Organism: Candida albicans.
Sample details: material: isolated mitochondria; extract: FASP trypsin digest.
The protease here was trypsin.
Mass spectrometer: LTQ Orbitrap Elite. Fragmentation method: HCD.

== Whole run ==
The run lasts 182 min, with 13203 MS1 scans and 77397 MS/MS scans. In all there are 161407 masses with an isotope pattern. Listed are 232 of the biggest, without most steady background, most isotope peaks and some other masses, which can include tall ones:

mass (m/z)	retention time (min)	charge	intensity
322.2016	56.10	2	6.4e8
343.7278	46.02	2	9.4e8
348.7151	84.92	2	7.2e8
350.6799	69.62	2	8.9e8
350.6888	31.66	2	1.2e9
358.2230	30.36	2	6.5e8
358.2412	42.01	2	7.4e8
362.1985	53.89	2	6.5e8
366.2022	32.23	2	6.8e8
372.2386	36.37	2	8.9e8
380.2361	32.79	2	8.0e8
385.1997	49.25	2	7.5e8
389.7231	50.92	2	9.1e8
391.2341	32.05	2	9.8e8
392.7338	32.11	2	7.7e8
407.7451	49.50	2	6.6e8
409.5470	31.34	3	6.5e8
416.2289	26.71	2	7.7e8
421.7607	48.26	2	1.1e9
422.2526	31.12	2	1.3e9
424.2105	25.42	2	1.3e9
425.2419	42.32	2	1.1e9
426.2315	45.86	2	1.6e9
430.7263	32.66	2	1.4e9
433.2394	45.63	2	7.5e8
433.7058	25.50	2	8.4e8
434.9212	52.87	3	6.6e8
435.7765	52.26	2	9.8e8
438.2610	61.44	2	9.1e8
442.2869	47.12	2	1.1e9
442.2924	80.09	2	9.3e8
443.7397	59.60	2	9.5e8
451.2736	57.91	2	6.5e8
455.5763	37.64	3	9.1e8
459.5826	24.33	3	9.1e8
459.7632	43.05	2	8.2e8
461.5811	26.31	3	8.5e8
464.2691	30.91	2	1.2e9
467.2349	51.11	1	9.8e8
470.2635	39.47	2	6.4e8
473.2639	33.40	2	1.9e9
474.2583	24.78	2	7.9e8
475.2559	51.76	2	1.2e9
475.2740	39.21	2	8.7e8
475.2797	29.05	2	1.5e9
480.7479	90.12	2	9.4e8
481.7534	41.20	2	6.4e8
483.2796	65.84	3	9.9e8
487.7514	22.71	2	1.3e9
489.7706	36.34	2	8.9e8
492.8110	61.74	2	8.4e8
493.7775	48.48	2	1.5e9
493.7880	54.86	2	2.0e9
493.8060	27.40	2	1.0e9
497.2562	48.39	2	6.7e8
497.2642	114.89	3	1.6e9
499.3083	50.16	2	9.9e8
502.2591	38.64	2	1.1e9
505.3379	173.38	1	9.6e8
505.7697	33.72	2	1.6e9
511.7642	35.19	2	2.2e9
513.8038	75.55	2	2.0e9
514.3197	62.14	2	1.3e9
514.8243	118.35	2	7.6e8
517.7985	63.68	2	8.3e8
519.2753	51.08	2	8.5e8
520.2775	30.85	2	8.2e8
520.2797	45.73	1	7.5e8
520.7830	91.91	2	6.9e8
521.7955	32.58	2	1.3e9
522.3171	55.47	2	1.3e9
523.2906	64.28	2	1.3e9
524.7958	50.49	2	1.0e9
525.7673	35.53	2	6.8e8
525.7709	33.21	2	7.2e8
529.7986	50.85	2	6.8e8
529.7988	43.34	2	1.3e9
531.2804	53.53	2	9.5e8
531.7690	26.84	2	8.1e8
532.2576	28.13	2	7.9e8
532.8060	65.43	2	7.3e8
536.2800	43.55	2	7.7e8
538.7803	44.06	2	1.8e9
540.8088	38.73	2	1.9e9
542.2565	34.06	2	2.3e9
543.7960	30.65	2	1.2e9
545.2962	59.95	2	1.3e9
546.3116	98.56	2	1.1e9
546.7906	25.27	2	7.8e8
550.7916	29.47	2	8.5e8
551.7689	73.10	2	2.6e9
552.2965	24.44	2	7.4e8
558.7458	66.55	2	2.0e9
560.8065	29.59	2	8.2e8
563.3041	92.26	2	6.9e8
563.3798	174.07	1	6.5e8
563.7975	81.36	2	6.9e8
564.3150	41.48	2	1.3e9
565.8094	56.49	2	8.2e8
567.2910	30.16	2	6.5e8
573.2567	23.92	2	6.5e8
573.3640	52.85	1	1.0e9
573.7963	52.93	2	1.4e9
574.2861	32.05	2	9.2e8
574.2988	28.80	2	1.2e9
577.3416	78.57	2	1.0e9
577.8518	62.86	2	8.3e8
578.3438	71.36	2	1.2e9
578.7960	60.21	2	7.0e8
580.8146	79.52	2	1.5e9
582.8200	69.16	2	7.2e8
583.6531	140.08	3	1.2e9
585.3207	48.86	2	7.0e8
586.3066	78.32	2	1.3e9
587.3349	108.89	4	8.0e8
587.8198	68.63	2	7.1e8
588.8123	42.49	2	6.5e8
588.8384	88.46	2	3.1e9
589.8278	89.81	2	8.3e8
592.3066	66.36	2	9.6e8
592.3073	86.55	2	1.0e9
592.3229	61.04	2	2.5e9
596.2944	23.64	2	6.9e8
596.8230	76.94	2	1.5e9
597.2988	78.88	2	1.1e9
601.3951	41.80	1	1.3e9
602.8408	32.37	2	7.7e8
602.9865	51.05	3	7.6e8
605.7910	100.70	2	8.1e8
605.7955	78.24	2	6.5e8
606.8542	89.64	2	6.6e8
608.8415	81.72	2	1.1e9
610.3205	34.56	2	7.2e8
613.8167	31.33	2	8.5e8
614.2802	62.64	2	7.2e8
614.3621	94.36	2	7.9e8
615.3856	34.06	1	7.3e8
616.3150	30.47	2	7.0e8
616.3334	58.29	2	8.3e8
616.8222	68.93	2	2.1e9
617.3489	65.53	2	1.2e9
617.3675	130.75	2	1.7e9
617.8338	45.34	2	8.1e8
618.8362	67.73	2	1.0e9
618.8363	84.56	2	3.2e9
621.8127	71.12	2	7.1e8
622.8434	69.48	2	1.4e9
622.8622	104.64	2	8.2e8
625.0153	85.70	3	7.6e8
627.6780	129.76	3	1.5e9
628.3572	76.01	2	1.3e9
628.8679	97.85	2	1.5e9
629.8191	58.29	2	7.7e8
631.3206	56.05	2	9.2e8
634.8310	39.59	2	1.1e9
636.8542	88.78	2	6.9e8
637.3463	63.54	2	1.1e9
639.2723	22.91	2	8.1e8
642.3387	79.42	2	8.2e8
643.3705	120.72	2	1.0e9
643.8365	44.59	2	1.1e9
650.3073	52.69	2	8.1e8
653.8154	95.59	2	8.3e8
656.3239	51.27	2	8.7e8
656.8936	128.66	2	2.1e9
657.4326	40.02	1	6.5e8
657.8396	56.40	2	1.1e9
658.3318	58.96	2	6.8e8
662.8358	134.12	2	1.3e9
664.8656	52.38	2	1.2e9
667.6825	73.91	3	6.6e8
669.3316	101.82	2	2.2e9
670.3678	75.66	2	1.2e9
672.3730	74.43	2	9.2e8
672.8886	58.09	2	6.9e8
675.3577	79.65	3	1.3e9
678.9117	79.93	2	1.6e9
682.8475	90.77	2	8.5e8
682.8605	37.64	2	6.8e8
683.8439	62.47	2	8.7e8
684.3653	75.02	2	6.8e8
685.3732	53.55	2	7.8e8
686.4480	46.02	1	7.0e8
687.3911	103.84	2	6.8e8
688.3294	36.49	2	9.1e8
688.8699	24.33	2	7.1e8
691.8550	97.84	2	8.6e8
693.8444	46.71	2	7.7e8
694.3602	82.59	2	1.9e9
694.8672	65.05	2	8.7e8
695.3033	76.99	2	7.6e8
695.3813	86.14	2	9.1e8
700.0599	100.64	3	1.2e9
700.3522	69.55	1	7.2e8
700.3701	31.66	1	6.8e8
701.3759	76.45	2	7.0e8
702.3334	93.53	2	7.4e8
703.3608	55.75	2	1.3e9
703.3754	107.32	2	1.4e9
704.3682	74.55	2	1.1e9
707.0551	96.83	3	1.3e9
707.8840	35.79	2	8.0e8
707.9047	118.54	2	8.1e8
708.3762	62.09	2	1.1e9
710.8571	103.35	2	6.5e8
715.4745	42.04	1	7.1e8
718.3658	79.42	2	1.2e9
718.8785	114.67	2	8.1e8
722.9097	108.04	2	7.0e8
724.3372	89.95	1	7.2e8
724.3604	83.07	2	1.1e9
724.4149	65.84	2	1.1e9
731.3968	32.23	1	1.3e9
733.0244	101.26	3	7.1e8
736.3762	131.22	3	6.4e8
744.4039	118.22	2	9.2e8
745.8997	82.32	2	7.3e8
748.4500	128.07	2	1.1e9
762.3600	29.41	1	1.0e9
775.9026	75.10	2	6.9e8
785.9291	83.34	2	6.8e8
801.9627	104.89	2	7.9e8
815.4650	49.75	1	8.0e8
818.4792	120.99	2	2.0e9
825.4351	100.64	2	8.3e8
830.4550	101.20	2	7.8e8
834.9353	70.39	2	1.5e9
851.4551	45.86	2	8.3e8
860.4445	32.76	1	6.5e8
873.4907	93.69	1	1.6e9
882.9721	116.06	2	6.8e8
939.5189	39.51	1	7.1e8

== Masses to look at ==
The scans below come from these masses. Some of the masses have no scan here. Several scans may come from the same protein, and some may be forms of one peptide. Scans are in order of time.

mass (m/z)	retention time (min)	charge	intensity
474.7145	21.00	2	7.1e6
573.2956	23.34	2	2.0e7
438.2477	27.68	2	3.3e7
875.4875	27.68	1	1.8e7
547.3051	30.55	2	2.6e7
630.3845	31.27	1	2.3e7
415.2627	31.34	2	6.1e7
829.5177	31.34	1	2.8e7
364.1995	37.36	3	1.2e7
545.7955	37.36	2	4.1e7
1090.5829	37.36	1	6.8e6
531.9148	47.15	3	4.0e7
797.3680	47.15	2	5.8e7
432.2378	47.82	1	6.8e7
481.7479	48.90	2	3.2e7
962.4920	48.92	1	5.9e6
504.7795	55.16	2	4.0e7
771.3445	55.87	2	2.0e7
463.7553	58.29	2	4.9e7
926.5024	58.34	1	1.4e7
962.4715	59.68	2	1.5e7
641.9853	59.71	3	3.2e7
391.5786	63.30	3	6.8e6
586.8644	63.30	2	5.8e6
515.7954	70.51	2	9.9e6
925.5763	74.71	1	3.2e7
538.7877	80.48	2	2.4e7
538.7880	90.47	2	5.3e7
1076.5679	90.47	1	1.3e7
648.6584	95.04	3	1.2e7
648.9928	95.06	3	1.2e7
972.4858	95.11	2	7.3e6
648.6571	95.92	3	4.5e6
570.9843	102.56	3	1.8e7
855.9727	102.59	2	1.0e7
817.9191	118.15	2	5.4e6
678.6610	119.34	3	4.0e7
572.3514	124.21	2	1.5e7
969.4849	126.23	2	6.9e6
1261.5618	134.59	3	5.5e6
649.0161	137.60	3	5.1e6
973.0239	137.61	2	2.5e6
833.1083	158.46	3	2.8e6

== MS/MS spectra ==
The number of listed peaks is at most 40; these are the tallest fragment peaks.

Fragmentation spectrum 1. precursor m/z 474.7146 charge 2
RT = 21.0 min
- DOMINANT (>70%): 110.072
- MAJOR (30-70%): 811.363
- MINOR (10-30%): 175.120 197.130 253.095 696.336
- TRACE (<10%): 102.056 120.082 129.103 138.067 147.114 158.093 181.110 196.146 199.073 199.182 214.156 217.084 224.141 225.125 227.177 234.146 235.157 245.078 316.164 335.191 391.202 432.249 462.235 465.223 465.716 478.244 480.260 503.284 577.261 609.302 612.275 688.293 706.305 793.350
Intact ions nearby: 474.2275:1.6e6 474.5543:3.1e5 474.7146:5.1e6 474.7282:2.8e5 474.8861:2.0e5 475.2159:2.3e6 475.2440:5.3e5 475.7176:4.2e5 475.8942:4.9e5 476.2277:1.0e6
ID: HDSEFTGR
Reliability: 99%
Fragment ions: {"y1": 175.120, "y4": 480.260, "y5": 609.302, "y6": 696.336, "y7": 811.363, "b2": 253.095, "y1-NH3": 158.093, "y3-NH3": 316.164, "y7-H2O": 793.350, "internal SE-H2O": 199.073, "internal SE": 217.084, "imm(E)": 102.056, "imm(H)": 110.072, "imm(F)": 120.082}

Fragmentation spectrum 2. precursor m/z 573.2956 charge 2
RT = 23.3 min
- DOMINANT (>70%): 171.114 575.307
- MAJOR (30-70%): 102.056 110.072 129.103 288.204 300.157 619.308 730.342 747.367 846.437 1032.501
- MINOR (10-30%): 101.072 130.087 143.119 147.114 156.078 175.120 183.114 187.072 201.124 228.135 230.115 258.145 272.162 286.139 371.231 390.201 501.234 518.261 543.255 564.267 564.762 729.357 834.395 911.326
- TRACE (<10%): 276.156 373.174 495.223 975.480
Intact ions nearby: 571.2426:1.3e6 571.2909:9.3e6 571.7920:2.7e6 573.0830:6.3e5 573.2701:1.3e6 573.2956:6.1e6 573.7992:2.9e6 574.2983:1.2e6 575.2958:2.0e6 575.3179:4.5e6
ID: LGEVQTQNEK
Reliability: 99%
Fragment ions: {"y1": 147.114, "y2": 276.156, "y3": 390.201, "y4": 518.261, "y5": 619.308, "y6": 747.367, "y7": 846.437, "y8": 975.480, "y9": 1032.501, "b2": 171.114, "b3": 300.157, "y1-H2O": 129.103, "y1-NH3": 130.087, "y2-H2O": 258.145, "y3-NH3": 373.174, "y4-NH3": 501.234, "y6-H2O": 729.357, "y6-NH3": 730.342, "a2": 143.119, "a3": 272.162, "internal GE": 187.072, "internal VQ": 228.135, "internal QT": 230.115, "internal GEV": 286.139, "imm(Q)": 101.072, "imm(E)": 102.056}

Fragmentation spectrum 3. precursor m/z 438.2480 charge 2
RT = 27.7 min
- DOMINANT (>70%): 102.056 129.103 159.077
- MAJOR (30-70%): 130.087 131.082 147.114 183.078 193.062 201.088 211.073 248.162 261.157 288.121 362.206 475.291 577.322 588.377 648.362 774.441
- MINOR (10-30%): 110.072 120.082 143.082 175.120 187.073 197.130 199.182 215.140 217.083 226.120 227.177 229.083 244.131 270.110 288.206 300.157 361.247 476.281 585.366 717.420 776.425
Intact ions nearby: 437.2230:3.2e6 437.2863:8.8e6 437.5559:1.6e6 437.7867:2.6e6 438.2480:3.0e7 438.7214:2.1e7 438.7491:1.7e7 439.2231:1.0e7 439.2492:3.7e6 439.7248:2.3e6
ID: TGEILTNK
Reliability: 99%
Fragment ions: {"y1": 147.114, "y2": 261.157, "y3": 362.206, "y4": 475.291, "y5": 588.377, "y6": 717.420, "y7": 774.441, "b2": 159.077, "b3": 288.121, "y1-H2O": 129.103, "y1-NH3": 130.087, "y2-NH3": 244.131, "b3-H2O": 270.110, "a2": 131.082, "internal GE": 187.073, "internal LT-H2O": 197.130, "internal IL-CO": 199.182, "internal LT": 215.140, "internal IL": 227.177, "internal GEI": 300.157, "imm(E)": 102.056}

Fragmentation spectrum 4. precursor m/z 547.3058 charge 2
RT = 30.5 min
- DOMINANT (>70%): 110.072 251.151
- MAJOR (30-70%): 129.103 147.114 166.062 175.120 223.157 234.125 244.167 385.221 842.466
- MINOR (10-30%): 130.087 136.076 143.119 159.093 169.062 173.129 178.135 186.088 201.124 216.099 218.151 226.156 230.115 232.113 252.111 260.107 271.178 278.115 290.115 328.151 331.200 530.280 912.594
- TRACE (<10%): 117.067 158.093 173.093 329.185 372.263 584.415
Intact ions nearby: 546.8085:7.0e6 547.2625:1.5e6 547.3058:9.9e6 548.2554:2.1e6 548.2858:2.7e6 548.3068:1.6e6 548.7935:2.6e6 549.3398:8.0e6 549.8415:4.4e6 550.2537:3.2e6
ID: LHPTEIASPK isolated at M+1
Reliability: 65%
Fragment ions: {"y1": 147.114, "y2": 244.167, "y3": 331.200, "y8": 842.466, "b2": 251.151, "y1-H2O": 129.103, "y1-NH3": 130.087, "y2-H2O": 226.156, "a2": 223.157, "internal PTE": 328.151, "imm(H)": 110.072}

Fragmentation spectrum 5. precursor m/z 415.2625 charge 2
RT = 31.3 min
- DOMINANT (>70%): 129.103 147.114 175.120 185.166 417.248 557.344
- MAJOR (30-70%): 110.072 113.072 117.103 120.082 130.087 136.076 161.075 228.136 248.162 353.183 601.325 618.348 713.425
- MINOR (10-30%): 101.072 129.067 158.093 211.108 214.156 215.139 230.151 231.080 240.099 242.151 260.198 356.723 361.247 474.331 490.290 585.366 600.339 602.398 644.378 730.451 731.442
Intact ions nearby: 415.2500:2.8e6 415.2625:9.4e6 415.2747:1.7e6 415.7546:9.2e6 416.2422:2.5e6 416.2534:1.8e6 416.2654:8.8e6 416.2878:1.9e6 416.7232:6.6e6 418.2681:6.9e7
ID: VQQLLTK
Reliability: 99%
Fragment ions: {"y1": 147.114, "y2": 248.162, "y3": 361.247, "y4": 474.331, "y6": 730.451, "b2": 228.136, "y1-H2O": 129.103, "y1-NH3": 130.087, "y2-H2O": 230.151, "y5-NH3": 585.366, "y6-NH3": 713.425, "y6-H2O²⁺": 356.723, "b2-NH3": 211.108, "imm(Q)": 101.072}

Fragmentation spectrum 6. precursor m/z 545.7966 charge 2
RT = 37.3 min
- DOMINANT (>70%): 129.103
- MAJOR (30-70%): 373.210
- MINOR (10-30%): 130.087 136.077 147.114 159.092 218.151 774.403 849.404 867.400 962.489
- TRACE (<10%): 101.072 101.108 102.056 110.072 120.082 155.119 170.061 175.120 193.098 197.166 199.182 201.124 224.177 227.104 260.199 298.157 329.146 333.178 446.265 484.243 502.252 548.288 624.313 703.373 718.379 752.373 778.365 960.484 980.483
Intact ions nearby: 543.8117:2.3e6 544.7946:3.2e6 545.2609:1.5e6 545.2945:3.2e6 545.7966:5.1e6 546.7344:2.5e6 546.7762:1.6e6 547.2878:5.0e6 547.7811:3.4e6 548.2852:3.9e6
ID: KLAFEEPEK
Reliability: 99%
Fragment ions: {"y1": 147.114, "y3": 373.210, "y4": 502.252, "y6": 778.365, "y7": 849.404, "y8": 962.489, "b6": 718.379, "y1-H2O": 129.103, "y1-NH3": 130.087, "y4-H2O": 484.243, "b2-H2O": 224.177, "a1": 101.108, "imm(E)": 102.056, "imm(F)": 120.082}

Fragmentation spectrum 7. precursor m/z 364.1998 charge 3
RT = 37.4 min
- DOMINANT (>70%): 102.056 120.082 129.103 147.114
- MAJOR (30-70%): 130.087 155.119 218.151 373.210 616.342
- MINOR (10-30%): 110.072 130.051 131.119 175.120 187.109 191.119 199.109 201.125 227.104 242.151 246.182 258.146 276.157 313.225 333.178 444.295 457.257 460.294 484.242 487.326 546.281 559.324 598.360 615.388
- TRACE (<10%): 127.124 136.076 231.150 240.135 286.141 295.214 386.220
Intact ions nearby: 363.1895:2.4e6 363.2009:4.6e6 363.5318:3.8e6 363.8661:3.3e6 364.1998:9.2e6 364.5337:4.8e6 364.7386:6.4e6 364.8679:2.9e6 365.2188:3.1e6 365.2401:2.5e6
ID: KLAFEEPEK
Reliability: 99%
Fragment ions: {"y1": 147.114, "y2": 276.157, "y3": 373.210, "y3²⁺": 187.109, "b3": 313.225, "b4": 460.294, "y1-H2O": 129.103, "y1-NH3": 130.087, "y2-H2O": 258.146, "y4-H2O": 484.242, "b3-H2O": 295.214, "imm(E)": 102.056, "imm(F)": 120.082}

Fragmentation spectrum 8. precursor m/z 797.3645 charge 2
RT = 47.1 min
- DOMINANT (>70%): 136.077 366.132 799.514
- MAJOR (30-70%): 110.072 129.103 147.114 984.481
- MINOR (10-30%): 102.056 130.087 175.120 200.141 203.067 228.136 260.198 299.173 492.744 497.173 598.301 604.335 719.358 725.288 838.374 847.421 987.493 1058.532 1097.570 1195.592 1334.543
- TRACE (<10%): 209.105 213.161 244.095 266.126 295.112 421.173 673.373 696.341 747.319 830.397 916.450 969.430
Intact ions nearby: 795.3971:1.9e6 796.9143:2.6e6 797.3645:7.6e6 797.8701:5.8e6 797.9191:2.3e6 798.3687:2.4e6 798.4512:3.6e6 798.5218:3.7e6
ID: SDYMIHQDTNEIK
Reliability: 90%
Fragment ions: {"y1": 147.114, "y2": 260.198, "y5": 604.335, "y6": 719.358, "y7": 847.421, "y8": 984.481, "y8²⁺": 492.744, "y9": 1097.570, "y11²⁺": 696.341, "b2": 203.067, "b3": 366.132, "b4": 497.173, "b6": 747.319, "b11": 1334.543, "y1-H2O": 129.103, "y1-NH3": 130.087, "y7-NH3": 830.397, "internal QD": 244.095, "internal HQ": 266.126, "internal YM": 295.112, "imm(E)": 102.056, "imm(H)": 110.072, "imm(Y)": 136.077}

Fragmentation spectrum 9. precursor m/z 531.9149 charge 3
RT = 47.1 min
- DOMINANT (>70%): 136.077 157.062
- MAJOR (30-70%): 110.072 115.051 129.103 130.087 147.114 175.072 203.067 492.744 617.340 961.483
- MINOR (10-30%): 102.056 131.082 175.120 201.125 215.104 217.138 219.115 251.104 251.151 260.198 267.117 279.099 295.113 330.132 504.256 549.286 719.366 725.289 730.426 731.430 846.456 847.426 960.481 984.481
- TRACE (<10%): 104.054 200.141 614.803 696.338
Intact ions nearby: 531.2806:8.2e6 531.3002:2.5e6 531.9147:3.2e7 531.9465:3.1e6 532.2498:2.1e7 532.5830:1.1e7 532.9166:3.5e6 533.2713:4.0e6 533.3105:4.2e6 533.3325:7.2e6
The same neutral mass as scan 8, in a different charge state and at about the same time. Recurring here: that scan's b2, y1, y2, y6, y7, y8, y8²⁺ and y11²⁺.
ID: SDYMIHQDTNEIK
Reliability: 99%
Fragment ions: {"y1": 147.114, "y2": 260.198, "y6": 719.366, "y7": 847.426, "y8": 984.481, "y8²⁺": 492.744, "y9²⁺": 549.286, "y10²⁺": 614.803, "y11²⁺": 696.338, "b2": 203.067, "y1-H2O": 129.103, "y1-NH3": 130.087, "a2": 175.072, "internal DY-CO": 251.104, "internal IH": 251.151, "internal YM-CO": 267.117, "internal DY": 279.099, "internal YM": 295.113, "imm(E)": 102.056, "imm(M)": 104.054, "imm(H)": 110.072, "imm(Y)": 136.077}

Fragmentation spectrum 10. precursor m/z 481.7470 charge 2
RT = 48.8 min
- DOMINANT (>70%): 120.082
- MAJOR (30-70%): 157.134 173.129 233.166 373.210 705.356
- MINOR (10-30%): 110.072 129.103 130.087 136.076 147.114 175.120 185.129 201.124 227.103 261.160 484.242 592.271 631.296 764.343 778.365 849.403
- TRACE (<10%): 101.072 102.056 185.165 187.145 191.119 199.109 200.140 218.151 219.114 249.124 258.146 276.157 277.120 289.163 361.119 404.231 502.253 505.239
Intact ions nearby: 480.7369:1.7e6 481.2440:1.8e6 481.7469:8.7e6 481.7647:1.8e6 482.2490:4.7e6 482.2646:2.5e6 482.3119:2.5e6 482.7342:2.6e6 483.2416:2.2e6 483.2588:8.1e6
Relative to scan 7, this peptide measures about 128.10 Da lighter. Shared peaks include scan 7's y1, y2 and y3. Shifted by that mass: scan 7's b3 to 185.129 (b2 here).
ID: LAFEEPEK
Reliability: 99%
Fragment ions: {"y1": 147.114, "y2": 276.157, "y3": 373.210, "y4": 502.253, "y5": 631.296, "y6": 778.365, "y7": 849.403, "b2": 185.129, "y1-H2O": 129.103, "y1-NH3": 130.087, "y2-H2O": 258.146, "y4-H2O": 484.242, "a2": 157.134, "internal AF-CO": 191.119, "internal EP-CO": 199.109, "internal AF": 219.114, "internal EP": 227.103, "internal FE-CO": 249.124, "internal FE": 277.120, "imm(E)": 102.056, "imm(F)": 120.082}

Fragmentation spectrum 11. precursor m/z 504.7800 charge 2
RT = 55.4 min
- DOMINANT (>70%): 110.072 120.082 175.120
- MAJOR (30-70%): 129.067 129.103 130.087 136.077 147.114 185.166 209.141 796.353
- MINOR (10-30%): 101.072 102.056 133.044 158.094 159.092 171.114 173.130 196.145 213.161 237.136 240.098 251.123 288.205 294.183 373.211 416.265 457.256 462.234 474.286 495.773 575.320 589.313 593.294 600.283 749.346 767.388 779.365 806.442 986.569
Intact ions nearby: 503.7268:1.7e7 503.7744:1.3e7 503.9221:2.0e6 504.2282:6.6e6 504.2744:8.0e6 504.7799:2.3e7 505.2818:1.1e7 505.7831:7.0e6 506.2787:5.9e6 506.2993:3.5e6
ID: HVEYALFK isolated at M+2
Reliability: 60%
Fragment ions: {"y1": 147.114, "y2": 294.183, "b2": 237.136, "b5": 600.283, "y1-H2O": 129.103, "y1-NH3": 130.087, "a2": 209.141, "imm(E)": 102.056, "imm(H)": 110.072, "imm(F)": 120.082, "imm(Y)": 136.077}

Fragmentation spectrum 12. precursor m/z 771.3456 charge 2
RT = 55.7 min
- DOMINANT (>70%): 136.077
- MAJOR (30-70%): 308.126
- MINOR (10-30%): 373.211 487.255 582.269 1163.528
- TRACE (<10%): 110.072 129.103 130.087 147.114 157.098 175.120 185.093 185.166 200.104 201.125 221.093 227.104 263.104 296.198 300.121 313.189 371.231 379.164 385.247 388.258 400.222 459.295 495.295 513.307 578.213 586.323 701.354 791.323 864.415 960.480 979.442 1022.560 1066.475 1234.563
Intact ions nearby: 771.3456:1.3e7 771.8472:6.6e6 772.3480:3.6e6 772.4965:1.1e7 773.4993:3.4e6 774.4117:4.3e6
ID: SGYAPSDYDVNPEK
Reliability: 99%
Fragment ions: {"y1": 147.114, "y3": 373.211, "y4": 487.255, "y5": 586.323, "y6": 701.354, "y7": 864.415, "y8": 979.442, "y9": 1066.475, "y10": 1163.528, "y10²⁺": 582.269, "y11": 1234.563, "b3": 308.126, "b4": 379.164, "y1-H2O": 129.103, "y1-NH3": 130.087, "internal PS-CO": 157.098, "internal PS": 185.093, "internal GY": 221.093, "internal PE": 227.104, "internal PSD": 300.121, "internal PSDYD": 578.213, "imm(Y)": 136.077}

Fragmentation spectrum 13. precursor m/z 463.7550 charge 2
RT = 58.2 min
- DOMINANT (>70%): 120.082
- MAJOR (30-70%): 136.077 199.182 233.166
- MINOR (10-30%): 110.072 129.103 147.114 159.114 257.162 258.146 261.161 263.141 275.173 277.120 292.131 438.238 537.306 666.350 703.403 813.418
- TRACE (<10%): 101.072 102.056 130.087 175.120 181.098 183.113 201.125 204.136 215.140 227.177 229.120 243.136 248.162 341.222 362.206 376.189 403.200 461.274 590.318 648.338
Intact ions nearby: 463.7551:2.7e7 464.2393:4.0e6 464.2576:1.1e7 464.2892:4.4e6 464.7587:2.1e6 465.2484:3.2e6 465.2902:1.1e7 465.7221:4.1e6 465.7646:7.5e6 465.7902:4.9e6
ID: LFEVYQK
Reliability: 99%
Fragment ions: {"y1": 147.114, "y2": 275.173, "y3": 438.238, "y4": 537.306, "y5": 666.350, "y6": 813.418, "b2": 261.161, "y1-H2O": 129.103, "y1-NH3": 130.087, "y2-H2O": 257.162, "y2-NH3": 258.146, "y5-H2O": 648.338, "a2": 233.166, "a3": 362.206, "internal EV-CO": 201.125, "internal EV": 229.120, "internal VY": 263.141, "internal FE": 277.120, "internal YQ": 292.131, "internal FEV": 376.189, "imm(Q)": 101.072, "imm(E)": 102.056, "imm(F)": 120.082, "imm(Y)": 136.077}

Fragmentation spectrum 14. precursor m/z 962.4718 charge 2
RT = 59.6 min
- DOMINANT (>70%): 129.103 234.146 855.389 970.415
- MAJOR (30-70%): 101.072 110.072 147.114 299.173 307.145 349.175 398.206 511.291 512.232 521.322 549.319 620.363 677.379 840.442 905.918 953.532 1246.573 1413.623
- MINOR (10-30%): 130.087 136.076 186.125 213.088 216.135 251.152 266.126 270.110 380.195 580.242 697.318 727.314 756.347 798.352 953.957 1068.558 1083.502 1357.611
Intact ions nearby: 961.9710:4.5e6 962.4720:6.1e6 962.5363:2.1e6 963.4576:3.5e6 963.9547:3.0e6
ID: IGQLHQYLN(+0.98)GTGQYDSK isolated at M+1
Reliability: 90%
Fragment ions: {"y1": 147.114, "y2": 234.146, "y3": 349.175, "y4": 512.232, "y6": 697.318, "y8": 855.389, "y9": 970.415, "y10": 1083.502, "y11": 1246.573, "y13²⁺": 756.347, "b3": 299.173, "b5": 549.319, "b6": 677.379, "b7": 840.442, "b8": 953.532, "b9": 1068.558, "y1-H2O": 129.103, "y1-NH3": 130.087, "y2-H2O": 216.135, "y12-NH3": 1357.611, "a5": 521.322, "internal LH": 251.152, "internal HQ": 266.126, "imm(Q)": 101.072, "imm(H)": 110.072, "imm(Y)": 136.076}

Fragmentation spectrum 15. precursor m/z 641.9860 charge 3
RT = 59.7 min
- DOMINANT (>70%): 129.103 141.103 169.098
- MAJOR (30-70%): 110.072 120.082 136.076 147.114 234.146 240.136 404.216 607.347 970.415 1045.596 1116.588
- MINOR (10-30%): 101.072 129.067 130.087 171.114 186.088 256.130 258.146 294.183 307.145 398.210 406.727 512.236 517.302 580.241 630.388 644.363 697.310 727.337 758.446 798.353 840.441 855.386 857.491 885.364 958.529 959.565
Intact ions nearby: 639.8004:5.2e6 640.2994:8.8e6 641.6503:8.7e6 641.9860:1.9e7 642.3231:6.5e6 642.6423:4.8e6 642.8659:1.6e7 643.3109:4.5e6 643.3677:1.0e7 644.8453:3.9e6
ID: IGQLHQYLN(+0.98)GTGQYDSK isolated at M+1
Reliability: 90%
Fragment ions: {"y1": 147.114, "y2": 234.146, "y4": 512.236, "y6": 697.310, "y8": 855.386, "y9": 970.415, "b2": 171.114, "b7": 840.441, "y1-H2O": 129.103, "y1-NH3": 130.087, "imm(Q)": 101.072, "imm(H)": 110.072, "imm(Y)": 136.076}

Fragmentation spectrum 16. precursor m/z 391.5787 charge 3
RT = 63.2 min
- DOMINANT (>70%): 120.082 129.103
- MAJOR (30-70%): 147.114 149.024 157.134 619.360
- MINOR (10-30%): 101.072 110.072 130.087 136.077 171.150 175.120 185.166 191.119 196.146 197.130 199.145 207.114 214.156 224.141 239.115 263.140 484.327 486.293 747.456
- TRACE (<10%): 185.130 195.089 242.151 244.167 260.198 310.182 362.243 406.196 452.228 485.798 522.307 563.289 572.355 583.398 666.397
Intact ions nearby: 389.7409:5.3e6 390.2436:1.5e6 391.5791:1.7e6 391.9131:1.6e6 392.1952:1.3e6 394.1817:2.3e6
ID: ALQLKPTFVR
Reliability: 99%
Fragment ions: {"y1": 175.120, "y4": 522.307, "y5": 619.360, "y5²⁺": 310.182, "y6": 747.456, "b2": 185.130, "y8-H2O²⁺": 485.798, "y8-NH3²⁺": 486.293, "a2": 157.134, "imm(Q)": 101.072, "imm(F)": 120.082}

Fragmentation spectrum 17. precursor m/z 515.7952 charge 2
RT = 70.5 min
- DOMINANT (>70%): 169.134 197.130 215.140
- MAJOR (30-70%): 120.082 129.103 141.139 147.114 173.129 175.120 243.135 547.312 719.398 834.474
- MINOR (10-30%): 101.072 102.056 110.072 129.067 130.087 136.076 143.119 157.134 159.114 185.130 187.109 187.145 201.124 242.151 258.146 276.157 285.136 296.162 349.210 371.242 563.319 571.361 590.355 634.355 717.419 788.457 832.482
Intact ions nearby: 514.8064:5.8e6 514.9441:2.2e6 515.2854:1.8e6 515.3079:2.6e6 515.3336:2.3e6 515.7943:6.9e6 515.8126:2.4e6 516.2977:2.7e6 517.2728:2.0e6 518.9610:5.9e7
ID: EIAGISALEK
Reliability: 99%
Fragment ions: {"y1": 147.114, "y2": 276.157, "y5": 547.312, "y7": 717.419, "y8": 788.457, "b2": 243.135, "y1-H2O": 129.103, "y1-NH3": 130.087, "y2-H2O": 258.146, "b3-H2O": 296.162, "a1": 102.056, "a2": 215.140, "internal IAG": 242.151}

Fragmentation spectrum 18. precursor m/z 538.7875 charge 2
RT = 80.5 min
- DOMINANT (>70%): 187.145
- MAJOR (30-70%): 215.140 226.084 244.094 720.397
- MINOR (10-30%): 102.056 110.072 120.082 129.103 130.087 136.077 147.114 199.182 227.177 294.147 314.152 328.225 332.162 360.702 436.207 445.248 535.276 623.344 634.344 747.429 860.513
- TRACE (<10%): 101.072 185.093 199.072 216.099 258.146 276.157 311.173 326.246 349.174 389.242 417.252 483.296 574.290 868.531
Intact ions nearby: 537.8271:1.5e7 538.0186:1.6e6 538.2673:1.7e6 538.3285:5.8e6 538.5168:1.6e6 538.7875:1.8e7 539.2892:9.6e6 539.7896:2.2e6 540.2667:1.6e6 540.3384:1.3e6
ID: ENIPSFLEK
Reliability: 99%
Fragment ions: {"y1": 147.114, "y2": 276.157, "y3": 389.242, "y5": 623.344, "y6": 720.397, "y6²⁺": 360.702, "b2": 244.094, "y1-H2O": 129.103, "y1-NH3": 130.087, "y2-H2O": 258.146, "b2-H2O": 226.084, "a1": 102.056, "a2": 216.099, "internal PSF-H2O": 314.152, "internal PSF": 332.162, "internal IPSF": 445.248, "internal PSFLE": 574.290, "imm(F)": 120.082}
Probably mixed in: TLLIVVSSDK/2 at m/z 537.83, with b2 215.140, b3 328.225, y3 349.174, y4 436.207, y5 535.276, y6 634.344, y7 747.429, y8 860.513

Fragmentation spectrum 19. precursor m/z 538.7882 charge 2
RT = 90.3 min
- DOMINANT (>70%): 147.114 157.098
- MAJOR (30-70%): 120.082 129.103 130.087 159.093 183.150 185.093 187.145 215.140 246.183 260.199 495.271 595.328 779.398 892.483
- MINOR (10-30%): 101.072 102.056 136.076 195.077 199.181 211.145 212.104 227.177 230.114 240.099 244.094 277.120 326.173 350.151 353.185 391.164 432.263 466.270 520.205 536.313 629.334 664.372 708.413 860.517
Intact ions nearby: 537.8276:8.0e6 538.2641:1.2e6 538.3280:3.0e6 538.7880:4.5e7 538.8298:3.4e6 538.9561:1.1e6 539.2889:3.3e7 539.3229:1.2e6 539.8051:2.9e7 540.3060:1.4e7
ID: ENIPSFLEK
Reliability: 85%
Fragment ions: {"y1": 147.114, "y4": 536.313, "b2": 244.094, "y1-H2O": 129.103, "y1-NH3": 130.087, "a1": 102.056, "imm(F)": 120.082}

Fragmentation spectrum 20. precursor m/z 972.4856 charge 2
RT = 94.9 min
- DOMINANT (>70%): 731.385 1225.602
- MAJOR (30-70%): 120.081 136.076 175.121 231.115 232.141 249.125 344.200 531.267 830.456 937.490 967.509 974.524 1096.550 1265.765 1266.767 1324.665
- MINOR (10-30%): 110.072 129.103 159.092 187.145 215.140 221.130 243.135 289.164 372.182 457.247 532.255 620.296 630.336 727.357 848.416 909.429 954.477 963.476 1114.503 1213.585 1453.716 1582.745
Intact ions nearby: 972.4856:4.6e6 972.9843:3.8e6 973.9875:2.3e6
ID: FTLEEVEEHVTVNQNR
Reliability: 99%
Fragment ions: {"y1": 175.121, "y2": 289.164, "y4": 531.267, "y5": 630.336, "y6": 731.385, "y7": 830.456, "y8": 967.509, "y9": 1096.550, "y10": 1225.602, "y11": 1324.665, "y12": 1453.716, "y12²⁺": 727.357, "y13": 1582.745, "b2": 249.125, "b5": 620.296, "b7": 848.416, "b9": 1114.503, "b10": 1213.585, "b2-H2O": 231.115, "b3-H2O": 344.200, "a2": 221.130, "precursor-H2O²⁺": 963.476, "internal TL-CO": 187.145, "internal TL": 215.140, "internal LE": 243.135, "internal LEE": 372.182, "imm(H)": 110.072, "imm(F)": 120.081}

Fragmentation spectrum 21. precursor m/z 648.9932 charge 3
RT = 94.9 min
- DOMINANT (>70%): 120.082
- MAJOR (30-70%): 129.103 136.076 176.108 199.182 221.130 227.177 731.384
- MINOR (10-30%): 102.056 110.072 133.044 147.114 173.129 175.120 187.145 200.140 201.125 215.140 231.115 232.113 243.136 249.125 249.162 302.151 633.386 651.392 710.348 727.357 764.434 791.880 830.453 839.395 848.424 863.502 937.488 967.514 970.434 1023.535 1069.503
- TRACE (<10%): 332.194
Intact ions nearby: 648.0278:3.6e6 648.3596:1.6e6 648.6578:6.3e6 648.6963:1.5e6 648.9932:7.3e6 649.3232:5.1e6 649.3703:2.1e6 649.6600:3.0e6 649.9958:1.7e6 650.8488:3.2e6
ID: FTLEEVEEHVTVNQNR isolated at M+1
Reliability: 90%
Fragment ions: {"y1": 175.120, "y6": 731.384, "y7": 830.453, "y8": 967.514, "y12²⁺": 727.357, "y13²⁺": 791.880, "y14²⁺": 848.424, "b2": 249.125, "b2-H2O": 231.115, "a2": 221.130, "imm(E)": 102.056, "imm(H)": 110.072, "imm(F)": 120.082}

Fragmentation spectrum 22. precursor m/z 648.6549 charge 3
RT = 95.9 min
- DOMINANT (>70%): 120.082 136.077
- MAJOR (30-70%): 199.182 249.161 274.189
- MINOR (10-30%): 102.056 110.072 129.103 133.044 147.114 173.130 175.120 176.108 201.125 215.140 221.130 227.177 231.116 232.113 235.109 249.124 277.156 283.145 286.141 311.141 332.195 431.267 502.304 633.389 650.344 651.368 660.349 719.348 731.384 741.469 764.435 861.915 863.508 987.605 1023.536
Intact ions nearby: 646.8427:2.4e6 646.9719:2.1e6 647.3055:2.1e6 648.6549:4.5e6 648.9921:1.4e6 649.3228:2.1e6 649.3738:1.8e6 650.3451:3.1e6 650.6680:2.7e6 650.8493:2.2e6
Same neutral mass as scan 20, in a different charge state. Shared peaks include scan 20's b2, y1 and y6.
ID: FTLEEVEEHVTVNQNR
Reliability: 90%
Fragment ions: {"y1": 175.120, "y6": 731.384, "b2": 249.124, "b6": 719.348, "b2-H2O": 231.116, "a2": 221.130, "imm(E)": 102.056, "imm(H)": 110.072, "imm(F)": 120.082}

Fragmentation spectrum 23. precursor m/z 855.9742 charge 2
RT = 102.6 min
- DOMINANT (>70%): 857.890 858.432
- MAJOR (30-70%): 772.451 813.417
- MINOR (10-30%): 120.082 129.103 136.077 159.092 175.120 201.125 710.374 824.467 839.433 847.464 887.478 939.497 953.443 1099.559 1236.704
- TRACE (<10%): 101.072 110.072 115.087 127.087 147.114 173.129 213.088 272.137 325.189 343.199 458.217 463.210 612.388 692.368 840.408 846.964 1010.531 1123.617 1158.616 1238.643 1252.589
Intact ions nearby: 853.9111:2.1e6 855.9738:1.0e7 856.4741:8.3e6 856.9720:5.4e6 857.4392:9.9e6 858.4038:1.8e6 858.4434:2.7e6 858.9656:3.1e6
ID: AALSIRPDDAILWNR
Reliability: 99%
Fragment ions: {"y1": 175.120, "y6": 772.451, "y7": 887.478, "y9": 1099.559, "b4": 343.199, "b6": 612.388, "b8": 824.467, "b9": 939.497, "b10": 1010.531, "b11": 1123.617, "b12": 1236.704, "y2-NH3": 272.137, "y3-NH3": 458.217, "y10-NH3": 1238.643, "b4-H2O": 325.189, "a2": 115.087, "precursor-H2O²⁺": 846.964, "precursor-NH3²⁺": 847.464, "internal LS-CO": 173.129, "internal LS": 201.125, "internal PD": 213.088, "imm(W)": 159.092}

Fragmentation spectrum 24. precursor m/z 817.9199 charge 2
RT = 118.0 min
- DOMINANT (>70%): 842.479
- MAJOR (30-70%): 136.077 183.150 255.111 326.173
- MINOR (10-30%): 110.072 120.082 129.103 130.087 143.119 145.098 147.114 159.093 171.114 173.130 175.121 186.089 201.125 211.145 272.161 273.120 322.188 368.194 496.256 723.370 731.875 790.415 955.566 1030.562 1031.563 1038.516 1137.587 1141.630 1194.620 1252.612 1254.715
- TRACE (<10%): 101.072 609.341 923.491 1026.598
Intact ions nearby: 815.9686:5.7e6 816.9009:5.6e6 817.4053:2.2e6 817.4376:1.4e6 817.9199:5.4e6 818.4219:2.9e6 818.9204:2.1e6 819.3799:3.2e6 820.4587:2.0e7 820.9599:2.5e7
ID: TAPLDVDTVFDNSLK
Reliability: 99%
Fragment ions: {"y1": 147.114, "y6": 723.370, "y8": 923.491, "y9": 1038.516, "y10": 1137.587, "y11": 1252.612, "y13²⁺": 731.875, "y1-H2O": 129.103, "y1-NH3": 130.087, "a2": 145.098, "internal PLD": 326.173, "imm(F)": 120.082}

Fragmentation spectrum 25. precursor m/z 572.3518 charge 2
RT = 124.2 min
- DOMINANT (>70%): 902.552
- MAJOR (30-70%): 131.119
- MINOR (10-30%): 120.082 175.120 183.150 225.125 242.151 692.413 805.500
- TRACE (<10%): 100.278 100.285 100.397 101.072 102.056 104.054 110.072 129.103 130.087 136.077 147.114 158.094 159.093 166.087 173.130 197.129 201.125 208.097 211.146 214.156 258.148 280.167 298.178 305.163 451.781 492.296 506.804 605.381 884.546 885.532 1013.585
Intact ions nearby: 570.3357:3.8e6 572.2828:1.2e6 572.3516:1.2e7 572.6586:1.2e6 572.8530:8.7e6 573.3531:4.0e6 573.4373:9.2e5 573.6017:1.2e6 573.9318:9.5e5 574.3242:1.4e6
ID: IQPLSLGLFR
Reliability: 99%
Fragment ions: {"y1": 175.120, "y4": 492.296, "y5": 605.381, "y6": 692.413, "y7": 805.500, "y8": 902.552, "y8²⁺": 451.781, "b2": 242.151, "y1-NH3": 158.094, "y2-NH3": 305.163, "y8-H2O": 884.546, "y8-NH3": 885.532, "y9-NH3": 1013.585, "y9-H2O²⁺": 506.804, "b2-NH3": 225.125, "a2": 214.156, "internal LS-CO": 173.130, "internal PL-CO": 183.150, "internal LS": 201.125, "internal PL": 211.146, "internal SLG": 258.148, "internal PLS-H2O": 280.167, "internal PLS": 298.178, "imm(Q)": 101.072, "imm(F)": 120.082}

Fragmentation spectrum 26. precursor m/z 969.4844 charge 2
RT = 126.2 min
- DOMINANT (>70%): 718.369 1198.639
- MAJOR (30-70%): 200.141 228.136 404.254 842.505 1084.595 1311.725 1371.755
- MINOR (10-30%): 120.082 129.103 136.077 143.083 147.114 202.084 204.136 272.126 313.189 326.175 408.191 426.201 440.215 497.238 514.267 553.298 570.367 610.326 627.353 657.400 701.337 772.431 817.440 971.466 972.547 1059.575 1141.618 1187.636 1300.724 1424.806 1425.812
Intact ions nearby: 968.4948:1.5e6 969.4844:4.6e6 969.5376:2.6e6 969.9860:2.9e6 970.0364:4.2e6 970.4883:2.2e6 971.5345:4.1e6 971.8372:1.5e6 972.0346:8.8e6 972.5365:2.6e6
ID: NLEDMTQTYPDLISIGK
Reliability: 90%
Fragment ions: {"y1": 147.114, "y2": 204.136, "y4": 404.254, "y8": 842.505, "b2": 228.136, "y1-H2O": 129.103, "a2": 200.141, "internal PDL": 326.175, "imm(Y)": 136.077}

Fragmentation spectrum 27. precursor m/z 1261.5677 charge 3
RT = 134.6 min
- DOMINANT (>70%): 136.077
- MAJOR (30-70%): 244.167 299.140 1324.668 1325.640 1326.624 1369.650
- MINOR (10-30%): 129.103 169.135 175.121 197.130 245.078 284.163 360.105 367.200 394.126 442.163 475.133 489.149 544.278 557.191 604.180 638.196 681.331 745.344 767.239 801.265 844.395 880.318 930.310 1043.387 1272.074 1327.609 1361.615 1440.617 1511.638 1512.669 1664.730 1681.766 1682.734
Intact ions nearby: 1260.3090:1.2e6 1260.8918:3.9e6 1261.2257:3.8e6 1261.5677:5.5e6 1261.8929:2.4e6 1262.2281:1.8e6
ID: YYDDEDEIPVSTSASDLAQGLADGNFYYHNGEPK isolated at M+2
Reliability: 90%
Fragment ions: {"y2": 244.167, "y5": 544.278, "y6": 681.331, "y7": 844.395, "y12": 1440.617, "y13": 1511.638, "y15": 1681.766, "y26²⁺": 1369.650, "b3": 442.163, "b4": 557.191, "b6": 801.265, "b7": 930.310, "b8": 1043.387, "y1-H2O": 129.103, "y15-NH3": 1664.730, "a2": 299.140, "internal PV-CO": 169.135, "internal PV": 197.130, "internal DE": 245.078, "internal PVS": 284.163, "internal DDE": 360.105, "internal YDD": 394.126, "internal DDED": 475.133, "internal DEDE": 489.149, "imm(Y)": 136.077}

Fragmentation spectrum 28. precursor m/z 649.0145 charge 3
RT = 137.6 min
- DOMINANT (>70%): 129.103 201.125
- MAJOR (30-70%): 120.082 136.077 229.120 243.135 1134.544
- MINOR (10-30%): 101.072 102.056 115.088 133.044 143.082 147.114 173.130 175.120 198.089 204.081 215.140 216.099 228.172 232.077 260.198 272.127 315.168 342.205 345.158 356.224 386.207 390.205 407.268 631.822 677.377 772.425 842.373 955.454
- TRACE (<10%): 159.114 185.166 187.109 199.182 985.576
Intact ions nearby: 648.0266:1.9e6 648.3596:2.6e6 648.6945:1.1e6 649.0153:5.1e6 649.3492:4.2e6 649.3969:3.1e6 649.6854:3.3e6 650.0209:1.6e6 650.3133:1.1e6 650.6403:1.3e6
ID: DLLELVKPNMDLNQFR
Reliability: 90%
Fragment ions: {"y1": 175.120, "y5": 677.377, "y9": 1134.544, "y10²⁺": 631.822, "b2": 229.120, "b3": 342.205, "a2": 201.125, "imm(Q)": 101.072, "imm(E)": 102.056, "imm(F)": 120.082}

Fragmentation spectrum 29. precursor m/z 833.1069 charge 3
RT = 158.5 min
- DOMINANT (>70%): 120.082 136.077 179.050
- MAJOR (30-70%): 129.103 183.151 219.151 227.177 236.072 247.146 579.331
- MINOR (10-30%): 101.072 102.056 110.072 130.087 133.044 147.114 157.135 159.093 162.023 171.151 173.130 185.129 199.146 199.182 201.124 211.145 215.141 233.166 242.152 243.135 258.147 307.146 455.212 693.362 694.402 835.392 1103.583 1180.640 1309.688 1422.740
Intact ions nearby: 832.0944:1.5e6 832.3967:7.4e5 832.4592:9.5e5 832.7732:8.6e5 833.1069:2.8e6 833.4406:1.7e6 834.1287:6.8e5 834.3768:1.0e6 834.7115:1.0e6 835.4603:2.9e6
ID: LDKQEWGAYILMELINPPTHK isolated at M+1
Reliability: 55%
Fragment ions: {"y1": 147.114, "y5": 579.331, "y6": 693.362, "b4²⁺": 243.135, "y1-H2O": 129.103, "y1-NH3": 130.087, "y12-H2O²⁺": 694.402, "a2": 201.124, "imm(Q)": 101.072, "imm(E)": 102.056, "imm(H)": 110.072, "imm(Y)": 136.077, "imm(W)": 159.093}

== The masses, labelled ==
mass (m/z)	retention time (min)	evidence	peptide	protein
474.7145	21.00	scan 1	HDSEFTGR	GSH2
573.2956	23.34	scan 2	LGEVQTQNEK	PEX5
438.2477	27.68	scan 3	TGEILTNK	GSH2
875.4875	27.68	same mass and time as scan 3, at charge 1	TGEILTNK	GSH2
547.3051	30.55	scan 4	LHPTEIASPK isolated at M+1 (uncertain)	DNA ligase (A0A1D8PJ08), if the peptide is right
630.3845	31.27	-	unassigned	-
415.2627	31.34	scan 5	VQQLLTK	GSH2
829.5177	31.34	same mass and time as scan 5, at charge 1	VQQLLTK	GSH2
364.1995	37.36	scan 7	KLAFEEPEK	GSH2
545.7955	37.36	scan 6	KLAFEEPEK	GSH2
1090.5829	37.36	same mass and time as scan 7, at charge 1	KLAFEEPEK	GSH2
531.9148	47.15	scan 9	SDYMIHQDTNEIK	GSH2
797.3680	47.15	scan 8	SDYMIHQDTNEIK	GSH2
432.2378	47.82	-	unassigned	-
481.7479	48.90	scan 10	LAFEEPEK	GSH2
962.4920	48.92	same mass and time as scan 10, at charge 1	LAFEEPEK	GSH2
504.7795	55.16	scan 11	HVEYALFK isolated at M+2 (uncertain)	GSH2, if the peptide is right
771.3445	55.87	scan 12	SGYAPSDYDVNPEK	GSH2
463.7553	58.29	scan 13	LFEVYQK	GSH2
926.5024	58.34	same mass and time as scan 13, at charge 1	LFEVYQK	GSH2
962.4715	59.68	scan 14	IGQLHQYLN(+0.98)GTGQYDSK isolated at M+1	GSH2
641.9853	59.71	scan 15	IGQLHQYLN(+0.98)GTGQYDSK isolated at M+1	GSH2
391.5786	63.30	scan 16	ALQLKPTFVR	PEX5
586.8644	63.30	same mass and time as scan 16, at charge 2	ALQLKPTFVR	PEX5
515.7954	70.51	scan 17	EIAGISALEK	PEX5
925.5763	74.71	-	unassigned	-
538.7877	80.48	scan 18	ENIPSFLEK	GSH2
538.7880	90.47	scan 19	ENIPSFLEK	GSH2
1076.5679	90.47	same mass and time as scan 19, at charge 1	ENIPSFLEK	GSH2
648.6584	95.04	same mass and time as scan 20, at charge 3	FTLEEVEEHVTVNQNR	GSH2
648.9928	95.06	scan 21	FTLEEVEEHVTVNQNR isolated at M+1	GSH2
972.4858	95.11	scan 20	FTLEEVEEHVTVNQNR	GSH2
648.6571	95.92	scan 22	FTLEEVEEHVTVNQNR	GSH2
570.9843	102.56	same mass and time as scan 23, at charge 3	AALSIRPDDAILWNR	PEX5
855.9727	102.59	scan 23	AALSIRPDDAILWNR	PEX5
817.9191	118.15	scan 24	TAPLDVDTVFDNSLK	DNA ligase (A0A1D8PJ08)
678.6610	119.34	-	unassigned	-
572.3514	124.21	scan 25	IQPLSLGLFR	GSH2
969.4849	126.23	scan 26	NLEDMTQTYPDLISIGK	DNA ligase (A0A1D8PJ08)
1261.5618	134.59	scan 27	YYDDEDEIPVSTSASDLAQGLADGNFYYHNGEPK isolated at M+2	GSH2
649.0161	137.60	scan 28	DLLELVKPNMDLNQFR	PEX5
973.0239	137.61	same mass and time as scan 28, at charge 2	DLLELVKPNMDLNQFR	PEX5
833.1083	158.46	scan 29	LDKQEWGAYILMELINPPTHK isolated at M+1 (uncertain)	GSH2, if the peptide is right

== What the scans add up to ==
- Scans 1, 3, 5, 6, 7, 8, 9, 10, 12, 13, 14, 15, 18, 19, 20, 21, 22, 25 and 27: 13 peptides of Glutathione synthetase (GSH2, Q5A359). These scans cover residues 94-108, 112-134, 152-168, 173-206, 243-258, 275-288, 317-323, 363-371, 388-396 and 447-454 of its 485 residues. Scans 11 and 29 may belong here too.
- Scans 2, 16, 17, 23 and 28: 5 peptides of Peroxisomal targeting signal receptor (PEX5, O74711). These scans cover residues 336-355, 465-479, 500-509 and 572-587 of its 592 residues.
- Scans 24 and 26: 2 peptides of DNA ligase (CAALFM_C300830CA, A0A1D8PJ08). These scans cover residues 268-282 and 451-467 of its 770 residues. Scan 4 may belong here too.